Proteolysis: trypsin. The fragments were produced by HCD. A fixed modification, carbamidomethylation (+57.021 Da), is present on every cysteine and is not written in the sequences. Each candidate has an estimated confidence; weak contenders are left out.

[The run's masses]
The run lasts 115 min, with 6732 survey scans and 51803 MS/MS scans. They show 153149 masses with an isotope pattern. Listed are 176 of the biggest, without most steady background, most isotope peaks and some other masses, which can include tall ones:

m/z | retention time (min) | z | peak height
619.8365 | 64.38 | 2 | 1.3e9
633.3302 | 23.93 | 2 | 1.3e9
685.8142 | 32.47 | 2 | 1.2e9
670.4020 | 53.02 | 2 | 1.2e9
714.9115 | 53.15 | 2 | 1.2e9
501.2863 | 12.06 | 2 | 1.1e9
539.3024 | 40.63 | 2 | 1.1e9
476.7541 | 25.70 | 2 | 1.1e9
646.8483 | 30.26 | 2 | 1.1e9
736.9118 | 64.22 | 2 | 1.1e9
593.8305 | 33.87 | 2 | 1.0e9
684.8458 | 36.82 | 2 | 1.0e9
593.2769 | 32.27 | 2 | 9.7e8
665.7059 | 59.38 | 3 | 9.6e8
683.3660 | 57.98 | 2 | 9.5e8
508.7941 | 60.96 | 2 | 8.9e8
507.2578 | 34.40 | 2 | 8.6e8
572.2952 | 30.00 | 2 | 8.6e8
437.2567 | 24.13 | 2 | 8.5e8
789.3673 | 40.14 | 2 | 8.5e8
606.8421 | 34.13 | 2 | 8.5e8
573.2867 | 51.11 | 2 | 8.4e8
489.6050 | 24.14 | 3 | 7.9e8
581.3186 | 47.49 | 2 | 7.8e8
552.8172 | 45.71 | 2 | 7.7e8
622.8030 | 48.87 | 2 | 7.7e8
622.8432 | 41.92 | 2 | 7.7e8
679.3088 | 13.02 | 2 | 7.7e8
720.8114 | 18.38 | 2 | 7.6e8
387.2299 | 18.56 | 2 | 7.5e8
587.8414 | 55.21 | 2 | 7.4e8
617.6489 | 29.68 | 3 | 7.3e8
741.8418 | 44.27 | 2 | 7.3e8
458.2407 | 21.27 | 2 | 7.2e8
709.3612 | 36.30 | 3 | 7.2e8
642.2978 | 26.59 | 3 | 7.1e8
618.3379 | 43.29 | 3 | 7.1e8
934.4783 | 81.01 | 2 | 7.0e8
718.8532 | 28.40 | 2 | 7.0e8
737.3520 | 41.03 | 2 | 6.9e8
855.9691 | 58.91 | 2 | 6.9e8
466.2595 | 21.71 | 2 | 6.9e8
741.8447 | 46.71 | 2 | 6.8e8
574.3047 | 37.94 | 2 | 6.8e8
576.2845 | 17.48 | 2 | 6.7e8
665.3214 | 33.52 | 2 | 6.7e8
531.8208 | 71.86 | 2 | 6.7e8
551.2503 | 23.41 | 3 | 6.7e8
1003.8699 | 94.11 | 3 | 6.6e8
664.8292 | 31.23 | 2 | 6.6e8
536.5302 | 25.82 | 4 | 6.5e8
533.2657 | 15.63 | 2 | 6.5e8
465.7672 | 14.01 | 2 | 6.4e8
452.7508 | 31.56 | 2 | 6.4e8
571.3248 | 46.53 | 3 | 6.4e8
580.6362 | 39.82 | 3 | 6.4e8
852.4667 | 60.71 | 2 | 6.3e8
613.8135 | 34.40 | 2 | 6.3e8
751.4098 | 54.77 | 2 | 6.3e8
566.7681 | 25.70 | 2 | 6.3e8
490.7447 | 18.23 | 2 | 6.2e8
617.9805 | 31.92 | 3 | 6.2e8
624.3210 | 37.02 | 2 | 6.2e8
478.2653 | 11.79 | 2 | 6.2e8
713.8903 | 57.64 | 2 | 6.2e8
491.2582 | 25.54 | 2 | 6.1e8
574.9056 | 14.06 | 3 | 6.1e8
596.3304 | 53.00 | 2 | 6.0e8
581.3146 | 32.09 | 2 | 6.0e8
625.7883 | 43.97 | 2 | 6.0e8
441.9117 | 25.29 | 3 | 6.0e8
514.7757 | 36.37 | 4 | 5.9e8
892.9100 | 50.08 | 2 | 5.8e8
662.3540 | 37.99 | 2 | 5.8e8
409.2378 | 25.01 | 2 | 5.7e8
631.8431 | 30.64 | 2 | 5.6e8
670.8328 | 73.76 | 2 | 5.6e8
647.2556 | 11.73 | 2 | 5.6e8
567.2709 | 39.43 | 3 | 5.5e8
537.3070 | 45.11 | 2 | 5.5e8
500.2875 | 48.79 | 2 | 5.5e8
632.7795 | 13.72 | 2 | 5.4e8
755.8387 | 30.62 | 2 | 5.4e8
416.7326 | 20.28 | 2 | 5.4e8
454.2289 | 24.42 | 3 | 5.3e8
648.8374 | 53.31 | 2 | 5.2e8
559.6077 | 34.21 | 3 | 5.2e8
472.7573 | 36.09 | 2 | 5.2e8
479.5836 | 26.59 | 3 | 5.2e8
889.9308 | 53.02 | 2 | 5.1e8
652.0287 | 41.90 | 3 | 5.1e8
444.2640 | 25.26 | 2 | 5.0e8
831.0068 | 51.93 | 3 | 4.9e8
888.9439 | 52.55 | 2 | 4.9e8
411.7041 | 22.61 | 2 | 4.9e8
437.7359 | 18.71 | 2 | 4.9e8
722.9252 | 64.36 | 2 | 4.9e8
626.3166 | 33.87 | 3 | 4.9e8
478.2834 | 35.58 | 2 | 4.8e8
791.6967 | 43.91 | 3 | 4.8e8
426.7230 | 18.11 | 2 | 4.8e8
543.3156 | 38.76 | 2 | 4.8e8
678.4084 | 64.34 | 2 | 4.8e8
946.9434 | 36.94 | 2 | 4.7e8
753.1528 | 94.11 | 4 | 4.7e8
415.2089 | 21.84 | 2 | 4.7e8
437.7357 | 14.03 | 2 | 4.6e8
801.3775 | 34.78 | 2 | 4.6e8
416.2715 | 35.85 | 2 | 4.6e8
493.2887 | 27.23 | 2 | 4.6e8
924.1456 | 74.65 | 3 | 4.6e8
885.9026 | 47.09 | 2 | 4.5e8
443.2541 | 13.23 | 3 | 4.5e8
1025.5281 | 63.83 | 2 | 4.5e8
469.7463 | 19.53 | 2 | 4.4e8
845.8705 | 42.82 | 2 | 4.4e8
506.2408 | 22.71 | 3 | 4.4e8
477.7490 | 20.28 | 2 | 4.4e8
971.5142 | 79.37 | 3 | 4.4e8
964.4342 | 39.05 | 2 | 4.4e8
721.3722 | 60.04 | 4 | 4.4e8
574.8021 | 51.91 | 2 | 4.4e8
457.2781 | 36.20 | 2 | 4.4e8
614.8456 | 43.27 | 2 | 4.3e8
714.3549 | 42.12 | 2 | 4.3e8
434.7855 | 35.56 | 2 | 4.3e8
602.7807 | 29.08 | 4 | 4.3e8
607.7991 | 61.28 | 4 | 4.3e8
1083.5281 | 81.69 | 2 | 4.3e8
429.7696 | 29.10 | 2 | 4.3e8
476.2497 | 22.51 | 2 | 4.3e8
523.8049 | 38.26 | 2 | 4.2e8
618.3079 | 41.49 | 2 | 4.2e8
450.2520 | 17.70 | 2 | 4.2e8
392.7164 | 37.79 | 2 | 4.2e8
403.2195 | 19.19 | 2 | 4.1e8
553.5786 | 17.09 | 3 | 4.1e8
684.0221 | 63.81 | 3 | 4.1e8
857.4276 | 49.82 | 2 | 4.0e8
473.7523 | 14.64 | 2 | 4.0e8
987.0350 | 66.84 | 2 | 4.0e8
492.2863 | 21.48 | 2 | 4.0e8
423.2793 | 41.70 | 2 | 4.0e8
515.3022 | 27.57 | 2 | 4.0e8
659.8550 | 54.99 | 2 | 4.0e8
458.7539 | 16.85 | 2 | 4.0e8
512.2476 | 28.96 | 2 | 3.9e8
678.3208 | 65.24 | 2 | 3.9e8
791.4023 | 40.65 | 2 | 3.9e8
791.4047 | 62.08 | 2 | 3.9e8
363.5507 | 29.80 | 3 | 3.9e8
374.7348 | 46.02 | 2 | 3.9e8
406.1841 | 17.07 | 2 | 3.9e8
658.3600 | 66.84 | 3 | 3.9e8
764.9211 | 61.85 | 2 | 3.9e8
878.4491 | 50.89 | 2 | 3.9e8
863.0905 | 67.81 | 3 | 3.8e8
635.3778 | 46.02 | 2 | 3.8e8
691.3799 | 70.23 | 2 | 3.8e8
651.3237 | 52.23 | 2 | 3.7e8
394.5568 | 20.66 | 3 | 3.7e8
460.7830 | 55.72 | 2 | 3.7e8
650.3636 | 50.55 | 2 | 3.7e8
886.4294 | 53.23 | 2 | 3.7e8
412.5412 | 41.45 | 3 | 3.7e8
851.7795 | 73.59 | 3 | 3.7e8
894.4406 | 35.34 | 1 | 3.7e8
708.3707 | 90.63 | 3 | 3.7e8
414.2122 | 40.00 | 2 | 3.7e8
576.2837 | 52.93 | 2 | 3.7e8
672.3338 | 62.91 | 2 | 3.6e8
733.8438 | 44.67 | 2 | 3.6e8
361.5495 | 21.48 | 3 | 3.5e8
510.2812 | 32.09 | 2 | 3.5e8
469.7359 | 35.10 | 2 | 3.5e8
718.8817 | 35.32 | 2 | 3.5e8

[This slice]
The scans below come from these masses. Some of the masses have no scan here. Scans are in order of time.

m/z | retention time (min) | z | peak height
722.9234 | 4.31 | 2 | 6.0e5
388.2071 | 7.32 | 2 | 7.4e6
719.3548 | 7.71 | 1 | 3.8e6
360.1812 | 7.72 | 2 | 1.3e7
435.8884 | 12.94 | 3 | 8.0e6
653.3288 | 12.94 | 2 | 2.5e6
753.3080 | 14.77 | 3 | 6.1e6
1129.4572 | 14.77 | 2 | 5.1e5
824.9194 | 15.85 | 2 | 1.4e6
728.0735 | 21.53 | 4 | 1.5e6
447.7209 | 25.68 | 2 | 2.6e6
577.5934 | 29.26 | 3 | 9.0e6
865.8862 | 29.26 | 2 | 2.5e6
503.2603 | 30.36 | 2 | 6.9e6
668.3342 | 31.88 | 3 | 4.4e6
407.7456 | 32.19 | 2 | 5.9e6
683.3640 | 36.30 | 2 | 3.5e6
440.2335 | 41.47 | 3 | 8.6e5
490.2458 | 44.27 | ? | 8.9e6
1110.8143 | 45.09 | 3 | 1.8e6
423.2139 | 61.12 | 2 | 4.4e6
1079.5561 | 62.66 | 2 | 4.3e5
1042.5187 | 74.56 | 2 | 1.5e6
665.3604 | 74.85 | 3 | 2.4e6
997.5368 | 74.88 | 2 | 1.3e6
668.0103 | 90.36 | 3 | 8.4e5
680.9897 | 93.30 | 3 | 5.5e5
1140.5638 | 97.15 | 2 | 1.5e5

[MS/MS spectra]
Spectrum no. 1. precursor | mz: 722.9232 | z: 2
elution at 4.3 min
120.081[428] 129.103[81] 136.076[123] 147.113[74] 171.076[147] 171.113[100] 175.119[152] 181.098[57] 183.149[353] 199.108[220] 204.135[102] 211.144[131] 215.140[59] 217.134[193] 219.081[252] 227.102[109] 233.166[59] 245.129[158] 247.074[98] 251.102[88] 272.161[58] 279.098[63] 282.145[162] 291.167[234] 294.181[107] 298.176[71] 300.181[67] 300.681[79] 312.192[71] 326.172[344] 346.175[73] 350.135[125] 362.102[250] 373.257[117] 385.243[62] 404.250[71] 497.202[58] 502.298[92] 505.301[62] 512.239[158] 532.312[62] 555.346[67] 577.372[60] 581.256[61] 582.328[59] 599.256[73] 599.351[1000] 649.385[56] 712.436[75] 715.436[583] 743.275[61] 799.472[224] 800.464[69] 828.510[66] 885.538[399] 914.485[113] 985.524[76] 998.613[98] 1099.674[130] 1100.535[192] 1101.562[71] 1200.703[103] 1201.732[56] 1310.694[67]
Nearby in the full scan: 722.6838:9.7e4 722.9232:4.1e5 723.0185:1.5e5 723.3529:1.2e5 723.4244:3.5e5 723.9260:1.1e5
Best hit: FPTTLGLPLTISGK (very strong)
Assigned peaks:
120.08	immonium F
129.10	y_1-H2O
147.11	y_1
204.14	y_2
217.13	a_2
245.13	b_2
272.16	int. TLG
291.17	y_3
294.18	int. PLT-H2O
312.19	int. PLT
346.18	b_3
385.24	int. TLGL
404.25	y_4
505.30	y_5
649.39	y_13^2
715.44	y_7
828.51	y_8
885.54	y_9
998.61	y_10
1099.67	y_11
1200.70	y_12

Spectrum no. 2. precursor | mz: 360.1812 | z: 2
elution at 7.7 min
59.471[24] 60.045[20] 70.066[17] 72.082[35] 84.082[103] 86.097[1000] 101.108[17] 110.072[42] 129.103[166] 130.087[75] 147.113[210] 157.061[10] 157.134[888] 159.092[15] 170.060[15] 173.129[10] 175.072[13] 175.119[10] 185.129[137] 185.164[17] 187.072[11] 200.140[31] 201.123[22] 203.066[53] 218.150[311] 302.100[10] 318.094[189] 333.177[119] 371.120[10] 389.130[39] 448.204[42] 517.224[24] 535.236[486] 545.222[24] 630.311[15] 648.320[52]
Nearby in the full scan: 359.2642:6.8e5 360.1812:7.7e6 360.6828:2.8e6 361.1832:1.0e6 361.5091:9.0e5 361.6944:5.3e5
Best hit: ALSDDAK (strong)
Assigned peaks:
60.05	immonium S
84.08	immonium K-NH3
86.10	immonium L/I
101.11	immonium K
129.10	y_1-H2O
130.09	y_1-NH3
147.11	y_1
157.13	a_2
175.07	int. SD-CO
185.13	b_2
187.07	int. DA
200.14	y_2-H2O
201.12	y_2-NH3
203.07	int. SD
218.15	y_2
302.10	int. DDA
318.09	int. SDD
333.18	y_3
389.13	int. SDDA
448.20	y_4
517.22	y_5-H2O
535.24	y_5
630.31	y_6-H2O
648.32	y_6

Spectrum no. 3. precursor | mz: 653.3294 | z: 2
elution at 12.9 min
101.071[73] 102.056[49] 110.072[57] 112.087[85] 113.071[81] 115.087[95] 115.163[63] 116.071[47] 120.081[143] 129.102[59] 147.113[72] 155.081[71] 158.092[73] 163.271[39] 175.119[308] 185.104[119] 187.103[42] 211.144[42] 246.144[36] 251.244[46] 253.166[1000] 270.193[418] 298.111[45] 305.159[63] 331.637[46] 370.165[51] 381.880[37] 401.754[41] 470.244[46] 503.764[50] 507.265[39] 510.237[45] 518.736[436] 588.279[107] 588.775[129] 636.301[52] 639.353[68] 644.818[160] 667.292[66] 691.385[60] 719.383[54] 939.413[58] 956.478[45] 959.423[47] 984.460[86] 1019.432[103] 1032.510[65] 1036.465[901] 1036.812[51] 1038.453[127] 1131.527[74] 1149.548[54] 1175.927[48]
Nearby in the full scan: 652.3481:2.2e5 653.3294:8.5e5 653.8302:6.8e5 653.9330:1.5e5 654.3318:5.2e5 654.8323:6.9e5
Best hit: IRPGSQCGQFR (very strong)
Assigned peaks:
101.07	immonium Q
112.09	immonium R-NH3
120.08	immonium F
155.08	int. PG
158.09	y_1-NH3
175.12	y_1
253.17	b_2-NH3
270.19	b_2
305.16	y_2-NH3
507.27	y_4
518.74	y_9^2
588.28	y_10-NH3^2
639.35	b_6
644.82	precursor-NH3^2
667.29	y_5
939.41	y_8
956.48	a_9
984.46	b_9
1019.43	y_9-NH3
1036.47	y_9
1131.53	b_10

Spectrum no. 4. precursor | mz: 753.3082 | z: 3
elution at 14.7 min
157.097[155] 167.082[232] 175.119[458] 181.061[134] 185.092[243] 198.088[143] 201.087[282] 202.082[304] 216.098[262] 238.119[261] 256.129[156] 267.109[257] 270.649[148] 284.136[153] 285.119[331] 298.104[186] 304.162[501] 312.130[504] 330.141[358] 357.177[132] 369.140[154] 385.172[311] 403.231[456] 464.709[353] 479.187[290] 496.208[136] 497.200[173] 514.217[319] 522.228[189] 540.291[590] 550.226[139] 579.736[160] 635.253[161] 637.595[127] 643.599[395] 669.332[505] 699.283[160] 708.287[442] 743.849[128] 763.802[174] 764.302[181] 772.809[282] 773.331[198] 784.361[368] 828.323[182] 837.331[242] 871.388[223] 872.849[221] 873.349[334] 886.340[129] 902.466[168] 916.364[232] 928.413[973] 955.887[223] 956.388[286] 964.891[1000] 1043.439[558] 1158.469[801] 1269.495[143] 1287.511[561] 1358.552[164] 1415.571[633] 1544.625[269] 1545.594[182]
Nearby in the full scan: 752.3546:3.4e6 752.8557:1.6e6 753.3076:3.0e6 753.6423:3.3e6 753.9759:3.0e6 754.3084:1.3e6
Best hit: AGSNPSAEEGAEDDGSDEHVER (very strong)
Assigned peaks:
157.10	int. PS-CO
167.08	int. PS-H2O
175.12	y_1
185.09	int. PS
198.09	b_3-H2O
201.09	int. AE
202.08	int. SN
216.10	b_3
238.12	int. PSA-H2O
256.13	int. PSA
267.11	int. EH
270.65	y_4^2
304.16	y_2
312.13	b_4-H2O
330.14	b_4
385.17	int. PSAE
403.23	y_3
464.71	y_8^2
497.20	b_6-NH3
514.22	int. PSAEE
522.23	y_9^2
540.29	y_4
579.74	y_10^2
635.25	y_11-H2O^2
669.33	y_5
699.28	y_13-H2O^2
708.29	y_13^2
763.80	y_14-H2O^2
764.30	y_14-NH3^2
772.81	y_14^2
784.36	y_6
828.32	y_15-H2O^2
837.33	y_15^2
871.39	y_7
872.85	y_16^2
873.35	y_16^2 M+1
916.36	y_17^2
928.41	y_8
955.89	y_18-H2O^2
956.39	y_18-NH3^2
964.89	y_18^2
1043.44	y_9
1158.47	y_10
1269.50	y_11-H2O
1287.51	y_11
1358.55	y_12
1415.57	y_13
1544.63	y_14

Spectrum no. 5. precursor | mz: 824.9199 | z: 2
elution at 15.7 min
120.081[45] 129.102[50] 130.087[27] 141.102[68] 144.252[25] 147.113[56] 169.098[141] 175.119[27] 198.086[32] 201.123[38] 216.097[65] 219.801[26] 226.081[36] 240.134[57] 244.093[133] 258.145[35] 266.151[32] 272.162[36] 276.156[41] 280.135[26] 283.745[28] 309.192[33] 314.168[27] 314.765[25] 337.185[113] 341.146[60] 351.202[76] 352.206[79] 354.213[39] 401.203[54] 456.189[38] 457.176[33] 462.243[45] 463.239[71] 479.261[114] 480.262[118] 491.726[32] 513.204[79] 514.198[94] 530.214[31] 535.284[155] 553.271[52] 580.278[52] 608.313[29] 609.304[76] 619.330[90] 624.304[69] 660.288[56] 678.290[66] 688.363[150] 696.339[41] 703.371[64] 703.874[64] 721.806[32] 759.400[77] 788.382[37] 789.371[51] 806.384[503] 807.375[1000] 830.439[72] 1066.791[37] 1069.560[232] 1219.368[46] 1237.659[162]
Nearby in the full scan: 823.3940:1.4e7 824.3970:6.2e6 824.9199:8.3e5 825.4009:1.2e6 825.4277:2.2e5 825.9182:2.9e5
Best hit: NEPAPAPAAAAPASSGAAK (strong)
Assigned peaks:
129.10	y_1-H2O
130.09	y_1-NH3
147.11	y_1
201.12	y_2-NH3
216.10	a_2
226.08	b_2-H2O
240.13	int. APA
244.09	b_2
266.15	int. PAP
272.16	y_3-NH3
337.19	int. PAPA
341.15	b_3
479.26	int. PAPAAA
535.28	y_13^2
580.28	b_6
619.33	y_15^2
688.36	y_8
703.37	y_17^2
703.87	y_17^2 M+1
759.40	y_9
830.44	y_10
1069.56	y_13
1237.66	y_15

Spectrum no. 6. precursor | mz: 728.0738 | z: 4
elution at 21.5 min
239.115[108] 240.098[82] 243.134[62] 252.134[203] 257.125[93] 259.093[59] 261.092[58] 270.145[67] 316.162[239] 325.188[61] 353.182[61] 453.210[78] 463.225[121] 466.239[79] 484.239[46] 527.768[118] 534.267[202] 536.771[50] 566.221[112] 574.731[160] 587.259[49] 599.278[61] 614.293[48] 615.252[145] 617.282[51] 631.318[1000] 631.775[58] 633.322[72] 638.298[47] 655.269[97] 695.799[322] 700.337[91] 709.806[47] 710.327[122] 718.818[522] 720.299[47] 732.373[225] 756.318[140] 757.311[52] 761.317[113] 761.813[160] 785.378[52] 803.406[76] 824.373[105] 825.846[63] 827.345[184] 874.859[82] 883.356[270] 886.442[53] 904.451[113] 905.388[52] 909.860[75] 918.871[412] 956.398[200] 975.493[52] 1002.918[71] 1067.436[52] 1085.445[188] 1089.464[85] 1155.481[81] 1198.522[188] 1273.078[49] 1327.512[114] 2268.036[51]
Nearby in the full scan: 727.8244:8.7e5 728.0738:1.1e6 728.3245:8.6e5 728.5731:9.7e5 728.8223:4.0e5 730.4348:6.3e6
Best hit: KEEEHHENDIEMEDAPATATPASSNR selected as M+1 (very strong)
Assigned peaks:
243.13	int. IE
252.13	int. PAT-H2O
259.09	int. EE
261.09	int. EM
270.15	int. PAT
316.16	y_6^2
463.23	y_4
527.77	y_11-H2O^2
534.27	y_5
536.77	y_11^2
566.22	b_9-NH3^2
574.73	b_9^2
614.29	y_6-NH3
631.32	y_6
695.80	b_11^2
732.37	y_7
761.32	b_12^2
761.81	b_12^2 M+1
785.38	y_8-H2O
803.41	y_8
824.37	y_16^2
825.85	b_13^2
883.36	b_14^2
886.44	y_9-H2O
904.45	y_9
909.86	b_15-H2O^2
918.87	b_15^2
975.49	y_10
1002.92	b_17^2

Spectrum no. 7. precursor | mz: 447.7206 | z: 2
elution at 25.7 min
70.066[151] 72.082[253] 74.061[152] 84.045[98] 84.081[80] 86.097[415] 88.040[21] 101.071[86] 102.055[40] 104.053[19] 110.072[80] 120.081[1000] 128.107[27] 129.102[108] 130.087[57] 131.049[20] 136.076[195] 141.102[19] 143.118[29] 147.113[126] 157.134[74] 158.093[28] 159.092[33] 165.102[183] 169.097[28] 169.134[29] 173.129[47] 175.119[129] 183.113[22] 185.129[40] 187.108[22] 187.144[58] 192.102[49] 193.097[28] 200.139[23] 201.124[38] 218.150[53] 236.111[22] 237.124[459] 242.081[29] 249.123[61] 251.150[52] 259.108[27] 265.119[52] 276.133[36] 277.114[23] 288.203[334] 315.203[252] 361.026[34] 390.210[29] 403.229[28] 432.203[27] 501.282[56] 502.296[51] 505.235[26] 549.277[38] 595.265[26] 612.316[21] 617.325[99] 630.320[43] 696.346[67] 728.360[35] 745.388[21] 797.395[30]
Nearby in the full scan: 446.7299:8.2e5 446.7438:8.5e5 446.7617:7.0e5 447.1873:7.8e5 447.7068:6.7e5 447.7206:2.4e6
Best hit: TYEWPAK (very strong)
Assigned peaks:
70.07	immonium P
74.06	a_1
84.05	immonium E-H2O
84.08	immonium K-NH3
102.06	immonium E
129.10	y_1-H2O
130.09	y_1-NH3
136.08	immonium Y
147.11	y_1
159.09	immonium W
200.14	y_2-H2O
201.12	y_2-NH3
218.15	y_2
237.12	a_2
265.12	b_2
315.20	y_3
501.28	y_4
612.32	y_5-H2O
630.32	y_5
Likely interfering peptide: FQDVDIR (2+), giving y_1 175.12, b_2 276.13, y_2 288.20, y_3 403.23, y_4 502.30, y_5 617.33, y_6 745.39

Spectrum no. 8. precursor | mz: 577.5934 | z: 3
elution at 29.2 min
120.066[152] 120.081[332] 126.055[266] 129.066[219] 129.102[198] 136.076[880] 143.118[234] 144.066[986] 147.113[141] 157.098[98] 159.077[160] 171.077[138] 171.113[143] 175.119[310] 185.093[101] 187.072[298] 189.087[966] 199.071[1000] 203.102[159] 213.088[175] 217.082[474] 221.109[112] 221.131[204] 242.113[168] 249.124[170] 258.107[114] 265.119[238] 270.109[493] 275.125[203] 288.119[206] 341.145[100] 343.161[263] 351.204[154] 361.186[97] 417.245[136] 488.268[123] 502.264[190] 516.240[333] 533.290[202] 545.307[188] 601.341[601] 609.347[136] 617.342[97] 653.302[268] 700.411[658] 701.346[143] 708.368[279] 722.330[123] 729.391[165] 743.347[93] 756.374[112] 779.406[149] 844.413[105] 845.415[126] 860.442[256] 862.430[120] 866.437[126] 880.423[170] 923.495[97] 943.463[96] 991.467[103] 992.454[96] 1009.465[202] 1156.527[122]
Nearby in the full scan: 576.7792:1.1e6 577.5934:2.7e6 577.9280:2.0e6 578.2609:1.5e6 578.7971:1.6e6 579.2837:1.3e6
Best hit: DTAGETFENIHHSATT (very strong)
Assigned peaks:
120.07	y_1
120.08	immonium F
189.09	a_2
199.07	b_2-H2O
203.10	y_2-H2O
217.08	b_2
221.11	y_2
258.11	int. AGE
270.11	b_3-H2O
288.12	b_3
516.24	y_5
653.30	y_6
722.33	y_13^2
862.43	y_8-H2O
880.42	y_8
991.47	y_9-H2O
992.45	y_9-NH3
1009.47	y_9
1156.53	y_10

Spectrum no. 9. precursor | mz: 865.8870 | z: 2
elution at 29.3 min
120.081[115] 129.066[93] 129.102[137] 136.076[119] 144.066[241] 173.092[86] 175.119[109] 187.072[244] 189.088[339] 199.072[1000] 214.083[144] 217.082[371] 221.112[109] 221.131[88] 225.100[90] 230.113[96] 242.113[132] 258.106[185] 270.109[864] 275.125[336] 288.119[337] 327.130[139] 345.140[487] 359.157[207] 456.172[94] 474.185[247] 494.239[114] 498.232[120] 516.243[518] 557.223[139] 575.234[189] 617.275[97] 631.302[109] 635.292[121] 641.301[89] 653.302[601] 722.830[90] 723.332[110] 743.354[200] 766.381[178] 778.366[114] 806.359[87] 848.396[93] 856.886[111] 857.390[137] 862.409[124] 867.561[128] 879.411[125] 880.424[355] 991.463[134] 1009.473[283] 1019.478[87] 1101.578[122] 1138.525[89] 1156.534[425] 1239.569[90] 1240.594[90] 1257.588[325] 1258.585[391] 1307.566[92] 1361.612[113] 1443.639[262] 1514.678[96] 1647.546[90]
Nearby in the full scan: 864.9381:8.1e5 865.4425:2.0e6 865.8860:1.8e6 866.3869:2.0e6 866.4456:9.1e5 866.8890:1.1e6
Same neutral mass as scan 8, in a different charge state and at about the same time. The peaks in common include scan 8's b_2, b_3, y_2, y_5, y_6, y_8, y_9 and y_10.
Best hit: DTAGETFENIHHSATT (very strong)
Assigned peaks:
120.08	immonium F
129.07	int. AG
173.09	int. TA
187.07	int. GE
189.09	a_2
199.07	b_2-H2O
217.08	b_2
221.11	y_2
225.10	int. HS
230.11	int. TAG
258.11	int. AGE
270.11	b_3-H2O
275.13	int. HH
288.12	b_3
327.13	b_4-H2O
345.14	b_4
359.16	int. TAGE
456.17	b_5-H2O
474.19	b_5
494.24	int. ENIH
498.23	y_5-H2O
516.24	y_5
557.22	b_6-H2O
575.23	b_6
635.29	y_6-H2O
653.30	y_6
766.38	y_7
806.36	b_15^2
856.89	precursor-H2O^2
857.39	precursor-H2O^2 M+1
862.41	y_8-H2O
880.42	y_8
991.46	y_9-H2O
1009.47	y_9
1138.53	y_10-H2O
1156.53	y_10
1239.57	y_11-H2O
1257.59	y_11
1258.59	y_11 M+1
1443.64	y_13
1514.68	y_14

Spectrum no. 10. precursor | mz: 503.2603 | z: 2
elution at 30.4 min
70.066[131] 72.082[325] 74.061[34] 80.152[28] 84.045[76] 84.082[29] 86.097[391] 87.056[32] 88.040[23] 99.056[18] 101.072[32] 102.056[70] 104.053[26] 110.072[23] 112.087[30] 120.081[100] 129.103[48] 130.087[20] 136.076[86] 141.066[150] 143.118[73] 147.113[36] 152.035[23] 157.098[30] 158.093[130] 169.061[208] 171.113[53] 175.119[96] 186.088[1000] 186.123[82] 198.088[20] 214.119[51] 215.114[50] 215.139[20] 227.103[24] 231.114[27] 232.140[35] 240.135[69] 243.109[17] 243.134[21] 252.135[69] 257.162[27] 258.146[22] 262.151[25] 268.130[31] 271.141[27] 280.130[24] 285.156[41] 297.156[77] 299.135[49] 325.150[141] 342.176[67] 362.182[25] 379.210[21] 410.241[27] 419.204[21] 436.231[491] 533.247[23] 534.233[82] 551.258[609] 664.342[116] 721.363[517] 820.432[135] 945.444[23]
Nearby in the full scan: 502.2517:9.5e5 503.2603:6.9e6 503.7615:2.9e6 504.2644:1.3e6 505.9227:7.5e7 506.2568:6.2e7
Best hit: ANVGIN(+0.98)GFGR (very strong)
Assigned peaks:
72.08	immonium V
86.10	immonium L/I
87.06	immonium N
112.09	immonium R-NH3
120.08	immonium F
129.10	int. VG-CO
143.12	int. GI-CO
157.10	int. VG
158.09	a_2
169.06	b_2-NH3
171.11	int. GI
175.12	y_1
186.09	b_2
186.12	int. NV-CO
214.12	int. NV
215.11	y_2-NH3
232.14	y_2
257.16	a_3
268.13	b_3-NH3
271.14	int. NVG
285.16	b_3
325.15	b_4-NH3
342.18	b_4
362.18	y_3-NH3
379.21	y_3
419.20	y_4-NH3
436.23	y_4
534.23	y_5-NH3
551.26	y_5
664.34	y_6
721.36	y_7
820.43	y_8

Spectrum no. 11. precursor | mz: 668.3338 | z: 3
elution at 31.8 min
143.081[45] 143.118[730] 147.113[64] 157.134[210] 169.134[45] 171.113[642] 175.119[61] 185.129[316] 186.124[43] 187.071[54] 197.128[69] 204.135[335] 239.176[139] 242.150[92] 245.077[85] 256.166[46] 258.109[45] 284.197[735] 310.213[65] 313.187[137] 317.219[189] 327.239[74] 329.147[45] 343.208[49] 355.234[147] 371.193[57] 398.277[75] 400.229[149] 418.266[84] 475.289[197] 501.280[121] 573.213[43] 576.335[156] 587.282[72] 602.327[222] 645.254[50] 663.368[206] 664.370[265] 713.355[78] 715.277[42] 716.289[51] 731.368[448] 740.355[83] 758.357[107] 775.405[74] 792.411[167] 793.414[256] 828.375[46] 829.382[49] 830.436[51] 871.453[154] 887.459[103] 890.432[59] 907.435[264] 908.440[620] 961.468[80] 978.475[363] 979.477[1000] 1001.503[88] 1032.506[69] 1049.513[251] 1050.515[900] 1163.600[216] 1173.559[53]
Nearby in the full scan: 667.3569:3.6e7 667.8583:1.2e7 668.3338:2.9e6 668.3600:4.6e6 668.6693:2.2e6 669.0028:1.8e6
Best hit: KVDENATLMNGVETTGPAR (very strong)
Assigned peaks:
175.12	y_1
343.21	y_3
400.23	y_4
501.28	y_5
587.28	b_11^2
602.33	y_6
713.36	y_7-H2O
731.37	y_7
740.36	b_7-H2O
830.44	y_8
871.45	b_8
887.46	y_9
1001.50	y_10
1173.56	b_11
Likely interfering peptide: GILAADESTGTIGK (2+), giving y_1 147.11, b_2 171.11, y_2 204.14, b_3 284.20, y_3 317.22, b_4 355.23, y_4 418.27, y_5 475.29, y_6 576.34, y_7 663.37, y_8 792.41, y_9 907.44, y_10 978.48, y_11 1049.51

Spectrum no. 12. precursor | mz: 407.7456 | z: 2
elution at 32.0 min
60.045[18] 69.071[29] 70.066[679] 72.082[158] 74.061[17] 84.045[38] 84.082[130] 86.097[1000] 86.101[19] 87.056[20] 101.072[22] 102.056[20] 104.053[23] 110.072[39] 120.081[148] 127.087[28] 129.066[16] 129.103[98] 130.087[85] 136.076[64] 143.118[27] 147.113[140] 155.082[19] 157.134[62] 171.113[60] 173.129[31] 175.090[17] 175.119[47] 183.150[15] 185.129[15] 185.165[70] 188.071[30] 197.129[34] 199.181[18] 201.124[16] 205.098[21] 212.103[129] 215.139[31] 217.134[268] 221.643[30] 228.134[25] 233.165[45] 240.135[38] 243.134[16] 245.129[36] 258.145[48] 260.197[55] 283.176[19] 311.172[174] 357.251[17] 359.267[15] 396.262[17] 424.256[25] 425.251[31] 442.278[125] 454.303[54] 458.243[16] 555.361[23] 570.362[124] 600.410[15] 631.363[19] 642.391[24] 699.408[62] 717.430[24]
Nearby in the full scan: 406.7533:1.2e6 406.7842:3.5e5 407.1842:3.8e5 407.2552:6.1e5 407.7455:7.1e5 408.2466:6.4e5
Best hit: PFPNVIK (very weak)
Assigned peaks:
70.07	immonium P
72.08	immonium V
84.08	immonium K-NH3
86.10	immonium L/I
87.06	immonium N
120.08	immonium F
129.10	y_1-H2O
130.09	y_1-NH3
147.11	y_1
212.10	int. PN
217.13	a_2
245.13	b_2
260.20	y_2
311.17	int. PNV
359.27	y_3
424.26	int. PNVI
458.24	int. FPNV
570.36	y_5
717.43	y_6

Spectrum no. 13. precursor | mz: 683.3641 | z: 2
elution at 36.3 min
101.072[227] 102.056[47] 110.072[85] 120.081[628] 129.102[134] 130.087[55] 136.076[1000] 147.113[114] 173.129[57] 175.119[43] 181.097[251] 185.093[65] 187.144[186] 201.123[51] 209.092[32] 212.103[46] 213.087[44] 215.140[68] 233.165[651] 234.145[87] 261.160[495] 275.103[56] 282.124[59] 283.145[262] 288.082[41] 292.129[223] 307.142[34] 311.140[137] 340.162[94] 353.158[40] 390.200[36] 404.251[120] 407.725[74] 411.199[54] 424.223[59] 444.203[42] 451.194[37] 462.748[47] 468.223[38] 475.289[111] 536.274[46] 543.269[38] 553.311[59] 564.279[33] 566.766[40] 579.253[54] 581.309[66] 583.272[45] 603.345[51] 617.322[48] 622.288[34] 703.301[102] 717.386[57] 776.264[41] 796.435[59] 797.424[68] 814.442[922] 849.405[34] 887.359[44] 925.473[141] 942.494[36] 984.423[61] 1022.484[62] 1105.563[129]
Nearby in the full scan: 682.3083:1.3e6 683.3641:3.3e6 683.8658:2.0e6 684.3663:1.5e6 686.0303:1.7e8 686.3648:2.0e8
Best hit: LFYQPNQAGLSK (very strong)
Assigned peaks:
101.07	immonium Q
120.08	immonium F
129.10	y_1-H2O
130.09	y_1-NH3
136.08	immonium Y
147.11	y_1
173.13	int. LS-CO
201.12	int. LS
212.10	int. PN
233.17	a_2
234.15	y_2
261.16	b_2
283.15	int. FY-CO
292.13	int. YQ
311.14	int. FY
340.16	int. QPN
404.25	y_4
407.73	y_8^2
411.20	int. PNQA
424.22	b_3
462.75	y_9-H2O^2
468.22	int. QPNQ
475.29	y_5
581.31	int. PNQAGL
603.35	y_6
717.39	y_7
796.44	y_8-H2O
814.44	y_8
925.47	y_9-NH3
942.49	y_9
1105.56	y_10

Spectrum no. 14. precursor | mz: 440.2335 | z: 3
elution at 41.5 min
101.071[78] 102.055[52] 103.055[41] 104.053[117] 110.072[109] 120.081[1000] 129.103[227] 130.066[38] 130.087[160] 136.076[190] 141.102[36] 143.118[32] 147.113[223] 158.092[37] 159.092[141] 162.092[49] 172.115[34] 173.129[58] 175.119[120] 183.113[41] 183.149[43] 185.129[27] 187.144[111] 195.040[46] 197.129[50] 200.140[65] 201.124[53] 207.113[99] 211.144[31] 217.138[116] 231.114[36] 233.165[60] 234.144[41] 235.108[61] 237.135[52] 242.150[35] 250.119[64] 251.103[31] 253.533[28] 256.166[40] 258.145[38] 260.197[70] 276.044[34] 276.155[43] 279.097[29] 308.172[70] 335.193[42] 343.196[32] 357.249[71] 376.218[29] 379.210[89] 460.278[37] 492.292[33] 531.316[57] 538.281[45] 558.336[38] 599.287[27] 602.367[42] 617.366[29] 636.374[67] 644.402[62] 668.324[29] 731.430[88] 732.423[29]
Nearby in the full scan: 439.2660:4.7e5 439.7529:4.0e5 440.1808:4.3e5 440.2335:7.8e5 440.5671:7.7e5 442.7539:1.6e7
Best hit: VHAMVLDFATSK (very strong)
Assigned peaks:
104.05	immonium M
110.07	immonium H
120.08	immonium F
129.10	y_1-H2O
130.09	y_1-NH3
147.11	y_1
234.14	y_2
237.14	b_2
308.17	b_3
335.19	y_3
538.28	b_5
668.32	y_6

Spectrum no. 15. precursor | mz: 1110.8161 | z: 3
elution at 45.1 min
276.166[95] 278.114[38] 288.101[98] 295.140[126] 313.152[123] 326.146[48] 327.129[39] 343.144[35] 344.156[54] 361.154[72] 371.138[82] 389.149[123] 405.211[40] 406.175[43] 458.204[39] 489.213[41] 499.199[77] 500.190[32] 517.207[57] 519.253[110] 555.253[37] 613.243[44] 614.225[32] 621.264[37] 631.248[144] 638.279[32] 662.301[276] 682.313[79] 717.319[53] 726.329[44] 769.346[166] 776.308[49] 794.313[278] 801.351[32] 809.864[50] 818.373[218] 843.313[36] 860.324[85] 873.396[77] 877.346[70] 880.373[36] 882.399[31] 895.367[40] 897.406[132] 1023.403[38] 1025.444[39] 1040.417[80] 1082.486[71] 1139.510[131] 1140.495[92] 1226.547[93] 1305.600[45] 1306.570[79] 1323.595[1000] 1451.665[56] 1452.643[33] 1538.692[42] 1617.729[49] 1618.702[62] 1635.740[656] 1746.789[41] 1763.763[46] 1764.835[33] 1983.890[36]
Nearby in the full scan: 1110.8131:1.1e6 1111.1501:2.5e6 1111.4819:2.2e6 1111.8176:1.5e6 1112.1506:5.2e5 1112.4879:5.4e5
Best hit: (+42.01)-MNTQNYTYSTTGYQPSQPSGGQQSYNETR (very strong)
Assigned peaks:
276.17	y_2
278.11	int. NY
288.10	b_2
295.14	int. QPS-H2O
313.15	int. QPS
326.15	int. NTQ-H2O
344.16	int. NTQ
361.15	a_3
371.14	b_3-H2O
389.15	b_3
405.21	y_3
406.18	int. QNY
489.21	a_4
499.20	b_4-H2O
500.19	b_4-NH3
517.21	b_4
519.25	y_4
555.25	int. PSGGQQ
613.24	b_5-H2O
614.23	b_5-NH3
631.25	b_5
662.30	y_12^2
682.31	y_5
717.32	y_13-H2O^2
726.33	y_13^2
769.35	y_6
776.31	b_6-H2O
794.31	b_6
809.86	y_15-NH3^2
818.37	y_15^2
873.40	y_16-H2O^2
877.35	b_7-H2O
880.37	y_7-NH3
882.40	y_16^2
895.37	b_7
897.41	y_7
1040.42	b_8-H2O
1082.49	y_9
1139.51	y_10
1226.55	y_11
1305.60	y_12-H2O
1306.57	y_12-NH3
1323.60	y_12
1451.67	y_13
1538.69	y_14
1617.73	y_15-H2O
1618.70	y_15-NH3
1635.74	y_15
1746.79	y_16-NH3
1983.89	y_18

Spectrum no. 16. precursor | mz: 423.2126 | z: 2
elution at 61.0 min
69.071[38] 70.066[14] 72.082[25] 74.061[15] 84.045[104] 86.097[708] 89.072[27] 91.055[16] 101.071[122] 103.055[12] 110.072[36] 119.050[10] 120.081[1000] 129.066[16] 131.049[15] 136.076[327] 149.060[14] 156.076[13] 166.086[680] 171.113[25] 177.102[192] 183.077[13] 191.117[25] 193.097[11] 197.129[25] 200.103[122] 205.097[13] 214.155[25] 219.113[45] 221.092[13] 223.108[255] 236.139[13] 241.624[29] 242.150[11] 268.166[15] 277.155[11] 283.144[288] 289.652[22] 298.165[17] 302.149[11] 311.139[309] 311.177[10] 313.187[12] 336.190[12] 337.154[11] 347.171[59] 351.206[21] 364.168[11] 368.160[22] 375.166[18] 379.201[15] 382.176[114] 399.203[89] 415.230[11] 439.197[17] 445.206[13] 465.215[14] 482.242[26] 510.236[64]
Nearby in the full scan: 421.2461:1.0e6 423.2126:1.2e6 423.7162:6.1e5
Best hit: YFAQIGF (strong)
Assigned peaks:
84.05	immonium Q-NH3
86.10	immonium L/I
101.07	immonium Q
120.08	immonium F
136.08	immonium Y
166.09	y_1
171.11	int. IG
191.12	int. FA-CO
200.10	int. AQ
205.10	y_2-H2O
214.16	int. QI-CO
219.11	int. FA
223.11	y_2
242.15	int. QI
283.14	a_2
311.14	b_2
313.19	int. AQI
336.19	y_3
347.17	int. FAQ
364.17	b_3-H2O
382.18	b_3
482.24	a_4
510.24	b_4

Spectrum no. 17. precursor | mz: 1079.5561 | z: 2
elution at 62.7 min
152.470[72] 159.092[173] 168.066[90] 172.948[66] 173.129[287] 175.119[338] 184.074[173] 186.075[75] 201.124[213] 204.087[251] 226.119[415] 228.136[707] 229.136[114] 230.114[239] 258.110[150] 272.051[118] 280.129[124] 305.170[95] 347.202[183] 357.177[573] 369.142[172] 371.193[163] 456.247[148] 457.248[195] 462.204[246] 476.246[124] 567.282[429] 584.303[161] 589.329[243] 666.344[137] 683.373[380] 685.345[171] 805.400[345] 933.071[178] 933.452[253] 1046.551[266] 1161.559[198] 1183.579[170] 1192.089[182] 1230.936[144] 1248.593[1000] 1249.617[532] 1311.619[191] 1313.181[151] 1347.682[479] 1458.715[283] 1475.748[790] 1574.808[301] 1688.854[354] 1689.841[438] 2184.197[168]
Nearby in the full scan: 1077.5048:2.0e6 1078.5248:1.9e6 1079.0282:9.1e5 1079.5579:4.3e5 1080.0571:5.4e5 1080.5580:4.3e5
Best hit: VQELNVQVSDLQSELETAR (very strong)
Assigned peaks:
175.12	y_1
228.14	b_2
229.14	b_2 M+1
230.11	int. QE-CO
258.11	int. QE
347.20	y_3
357.18	b_3
371.19	int. QEL
456.25	int. ELNV
476.25	y_4
567.28	b_5-NH3
584.30	b_5
589.33	y_5
666.34	b_6-NH3
683.37	b_6
805.40	y_7
933.45	y_8
1046.55	y_9
1161.56	y_10
1248.59	y_11
1347.68	y_12
1458.72	y_13-NH3
1475.75	y_13
1574.81	y_14
1688.85	y_15

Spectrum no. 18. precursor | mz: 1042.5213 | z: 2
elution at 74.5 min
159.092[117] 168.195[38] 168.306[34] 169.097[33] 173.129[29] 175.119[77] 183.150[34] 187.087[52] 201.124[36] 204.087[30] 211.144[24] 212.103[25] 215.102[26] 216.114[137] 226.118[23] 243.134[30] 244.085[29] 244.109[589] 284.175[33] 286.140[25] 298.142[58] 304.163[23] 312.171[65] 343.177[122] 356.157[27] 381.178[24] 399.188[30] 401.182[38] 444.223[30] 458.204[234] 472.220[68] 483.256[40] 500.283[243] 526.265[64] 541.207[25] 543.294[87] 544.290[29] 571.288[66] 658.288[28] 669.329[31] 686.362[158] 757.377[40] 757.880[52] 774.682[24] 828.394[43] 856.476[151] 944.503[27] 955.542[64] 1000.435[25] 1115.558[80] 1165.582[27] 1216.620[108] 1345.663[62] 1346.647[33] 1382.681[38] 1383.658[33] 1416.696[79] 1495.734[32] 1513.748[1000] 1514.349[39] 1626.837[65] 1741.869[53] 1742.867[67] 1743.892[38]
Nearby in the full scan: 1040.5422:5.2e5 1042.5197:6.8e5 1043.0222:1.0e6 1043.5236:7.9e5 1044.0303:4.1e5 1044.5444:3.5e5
Best hit: GWVDIPAETCVGIWPVER (very strong)
Assigned peaks:
159.09	immonium W
169.10	int. PA
175.12	y_1
183.15	int. IP-CO
211.14	int. IP
215.10	int. VD
216.11	a_2
244.11	b_2
298.14	int. PAE
304.16	y_2
343.18	b_3
399.19	int. PAET
401.18	int. WVD
458.20	b_4
483.26	y_4-NH3
500.28	y_4
543.29	a_5
571.29	b_5
658.29	int. PAETCV
669.33	y_5-NH3
686.36	y_5
757.38	y_13^2
757.88	y_13^2 M+1
856.48	y_7
955.54	y_8
1115.56	y_9
1216.62	y_10
1345.66	y_11
1416.70	y_12
1495.73	y_13-H2O
1513.75	y_13
1626.84	y_14
1741.87	y_15
1742.87	y_15 M+1

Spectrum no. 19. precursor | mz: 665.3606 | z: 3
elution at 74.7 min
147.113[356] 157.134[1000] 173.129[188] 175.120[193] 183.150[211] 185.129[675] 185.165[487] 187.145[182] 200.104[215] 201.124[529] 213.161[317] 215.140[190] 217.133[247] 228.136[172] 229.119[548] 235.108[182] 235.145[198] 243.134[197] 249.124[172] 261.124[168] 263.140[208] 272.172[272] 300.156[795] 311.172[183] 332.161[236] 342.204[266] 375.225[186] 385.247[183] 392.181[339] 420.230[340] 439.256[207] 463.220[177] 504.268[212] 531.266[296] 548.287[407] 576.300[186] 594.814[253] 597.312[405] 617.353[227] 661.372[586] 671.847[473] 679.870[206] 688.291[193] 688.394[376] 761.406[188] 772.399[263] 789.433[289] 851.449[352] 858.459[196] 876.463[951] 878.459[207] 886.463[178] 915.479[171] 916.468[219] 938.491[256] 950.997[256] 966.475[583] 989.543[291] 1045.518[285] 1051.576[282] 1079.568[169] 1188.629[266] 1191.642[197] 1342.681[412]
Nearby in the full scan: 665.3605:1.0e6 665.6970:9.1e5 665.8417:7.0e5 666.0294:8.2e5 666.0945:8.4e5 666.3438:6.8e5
Best hit: ALDIYVQTTLSQLQCIK (very strong)
Assigned peaks:
147.11	y_1
157.13	a_2
185.13	b_2
300.16	b_3
342.20	int. LDI
392.18	int. DIY
420.23	y_3
531.27	y_4-NH3
548.29	y_4
576.30	b_5
661.37	y_5
772.40	y_6-NH3
789.43	y_6
858.46	y_7-H2O
876.46	y_7
886.46	b_8-H2O
989.54	y_8
1191.64	y_10

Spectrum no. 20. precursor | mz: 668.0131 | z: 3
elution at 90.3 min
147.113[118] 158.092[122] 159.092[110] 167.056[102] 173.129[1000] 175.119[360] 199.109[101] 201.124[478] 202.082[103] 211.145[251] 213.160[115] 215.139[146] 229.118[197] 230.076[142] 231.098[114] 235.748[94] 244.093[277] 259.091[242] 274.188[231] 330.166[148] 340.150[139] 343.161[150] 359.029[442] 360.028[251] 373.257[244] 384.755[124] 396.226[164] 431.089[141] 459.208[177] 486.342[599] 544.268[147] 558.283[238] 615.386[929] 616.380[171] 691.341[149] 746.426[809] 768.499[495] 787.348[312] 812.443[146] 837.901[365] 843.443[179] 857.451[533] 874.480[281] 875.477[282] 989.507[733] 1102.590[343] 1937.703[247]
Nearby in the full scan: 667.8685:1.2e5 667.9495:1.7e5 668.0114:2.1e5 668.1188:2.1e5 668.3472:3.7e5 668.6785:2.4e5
Best hit: SLEEVNDLLDQMELVVR (very strong)
Assigned peaks:
158.09	y_1-NH3
173.13	a_2
175.12	y_1
201.12	b_2
202.08	int. ND-CO
213.16	int. LV
229.12	int. EV
230.08	int. ND
231.10	int. EE-CO
244.09	int. DQ
259.09	int. EE
274.19	y_2
330.17	b_3
343.16	int. EVN
373.26	y_3
459.21	b_4
486.34	y_4
558.28	b_5
615.39	y_5
746.43	y_6
787.35	b_7
857.45	y_7-NH3
874.48	y_7
875.48	y_7 M+1
989.51	y_8
1102.59	y_9

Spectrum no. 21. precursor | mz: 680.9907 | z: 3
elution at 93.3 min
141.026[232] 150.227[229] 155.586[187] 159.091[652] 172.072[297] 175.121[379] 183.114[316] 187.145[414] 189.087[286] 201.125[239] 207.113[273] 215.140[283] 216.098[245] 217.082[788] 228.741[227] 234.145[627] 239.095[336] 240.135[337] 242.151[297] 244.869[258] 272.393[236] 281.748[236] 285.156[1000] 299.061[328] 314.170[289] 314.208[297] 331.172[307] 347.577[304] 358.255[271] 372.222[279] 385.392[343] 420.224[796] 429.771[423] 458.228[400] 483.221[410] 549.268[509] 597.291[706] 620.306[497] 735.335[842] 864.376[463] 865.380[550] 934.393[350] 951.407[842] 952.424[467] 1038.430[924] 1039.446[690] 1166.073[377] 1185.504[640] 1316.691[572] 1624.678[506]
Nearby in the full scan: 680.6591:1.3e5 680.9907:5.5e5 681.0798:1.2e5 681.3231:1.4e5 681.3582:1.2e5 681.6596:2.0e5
Best hit: no peptide assigned
Several fragments fit a peptide of similar m/z: NGLISEIQFSSEDAEWSK (3+), giving b_2 172.07, y_2 234.15, b_3 285.16, y_3 420.22, y_4 549.27, y_5 620.31, y_6 735.34, y_7 864.38, y_8 951.41, y_10 1185.50

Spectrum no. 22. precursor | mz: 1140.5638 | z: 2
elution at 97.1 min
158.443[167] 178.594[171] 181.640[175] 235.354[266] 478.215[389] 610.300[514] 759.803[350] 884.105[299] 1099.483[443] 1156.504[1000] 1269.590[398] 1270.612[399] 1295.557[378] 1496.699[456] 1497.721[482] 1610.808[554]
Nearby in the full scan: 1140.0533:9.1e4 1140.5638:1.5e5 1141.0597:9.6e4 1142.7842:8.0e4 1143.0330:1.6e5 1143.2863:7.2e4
Best hit: FGGNFFINLLGTWSDNTGYR selected as M+1 (moderate); or FGGNFFIN(+0.98)LLGTWSDNTGYR (very weak)
Deamidation and a 13C precursor both add about 1 Da.
Assigned peaks (best match):
610.30	y_5
1099.48	y_9
1156.50	y_10
1269.59	y_11

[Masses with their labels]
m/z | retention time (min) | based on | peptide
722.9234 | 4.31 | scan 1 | FPTTLGLPLTISGK
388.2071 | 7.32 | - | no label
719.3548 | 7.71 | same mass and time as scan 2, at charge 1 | ALSDDAK
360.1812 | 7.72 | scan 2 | ALSDDAK
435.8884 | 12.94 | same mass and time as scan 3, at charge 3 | IRPGSQCGQFR
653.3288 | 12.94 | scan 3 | IRPGSQCGQFR
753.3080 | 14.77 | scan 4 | AGSNPSAEEGAEDDGSDEHVER
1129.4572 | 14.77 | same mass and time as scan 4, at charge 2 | AGSNPSAEEGAEDDGSDEHVER
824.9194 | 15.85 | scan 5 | NEPAPAPAAAAPASSGAAK
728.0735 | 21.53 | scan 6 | KEEEHHENDIEMEDAPATATPASSNR selected as M+1
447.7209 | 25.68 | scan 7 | TYEWPAK
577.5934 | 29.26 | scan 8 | DTAGETFENIHHSATT
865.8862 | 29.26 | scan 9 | DTAGETFENIHHSATT
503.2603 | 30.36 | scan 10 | ANVGIN(+0.98)GFGR
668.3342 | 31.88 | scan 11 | KVDENATLMNGVETTGPAR
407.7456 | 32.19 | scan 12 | PFPNVIK (only a guess)
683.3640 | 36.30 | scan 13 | LFYQPNQAGLSK
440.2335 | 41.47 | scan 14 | VHAMVLDFATSK
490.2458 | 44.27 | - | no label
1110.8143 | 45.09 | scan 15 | (+42.01)-MNTQNYTYSTTGYQPSQPSGGQQSYNETR
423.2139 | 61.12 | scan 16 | YFAQIGF
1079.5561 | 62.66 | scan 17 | VQELNVQVSDLQSELETAR
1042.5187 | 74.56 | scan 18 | GWVDIPAETCVGIWPVER
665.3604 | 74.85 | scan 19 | ALDIYVQTTLSQLQCIK
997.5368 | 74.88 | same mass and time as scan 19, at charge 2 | ALDIYVQTTLSQLQCIK
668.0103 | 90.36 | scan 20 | SLEEVNDLLDQMELVVR
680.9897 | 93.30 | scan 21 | no label
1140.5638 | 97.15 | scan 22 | FGGNFFINLLGTWSDNTGYR selected as M+1 (uncertain)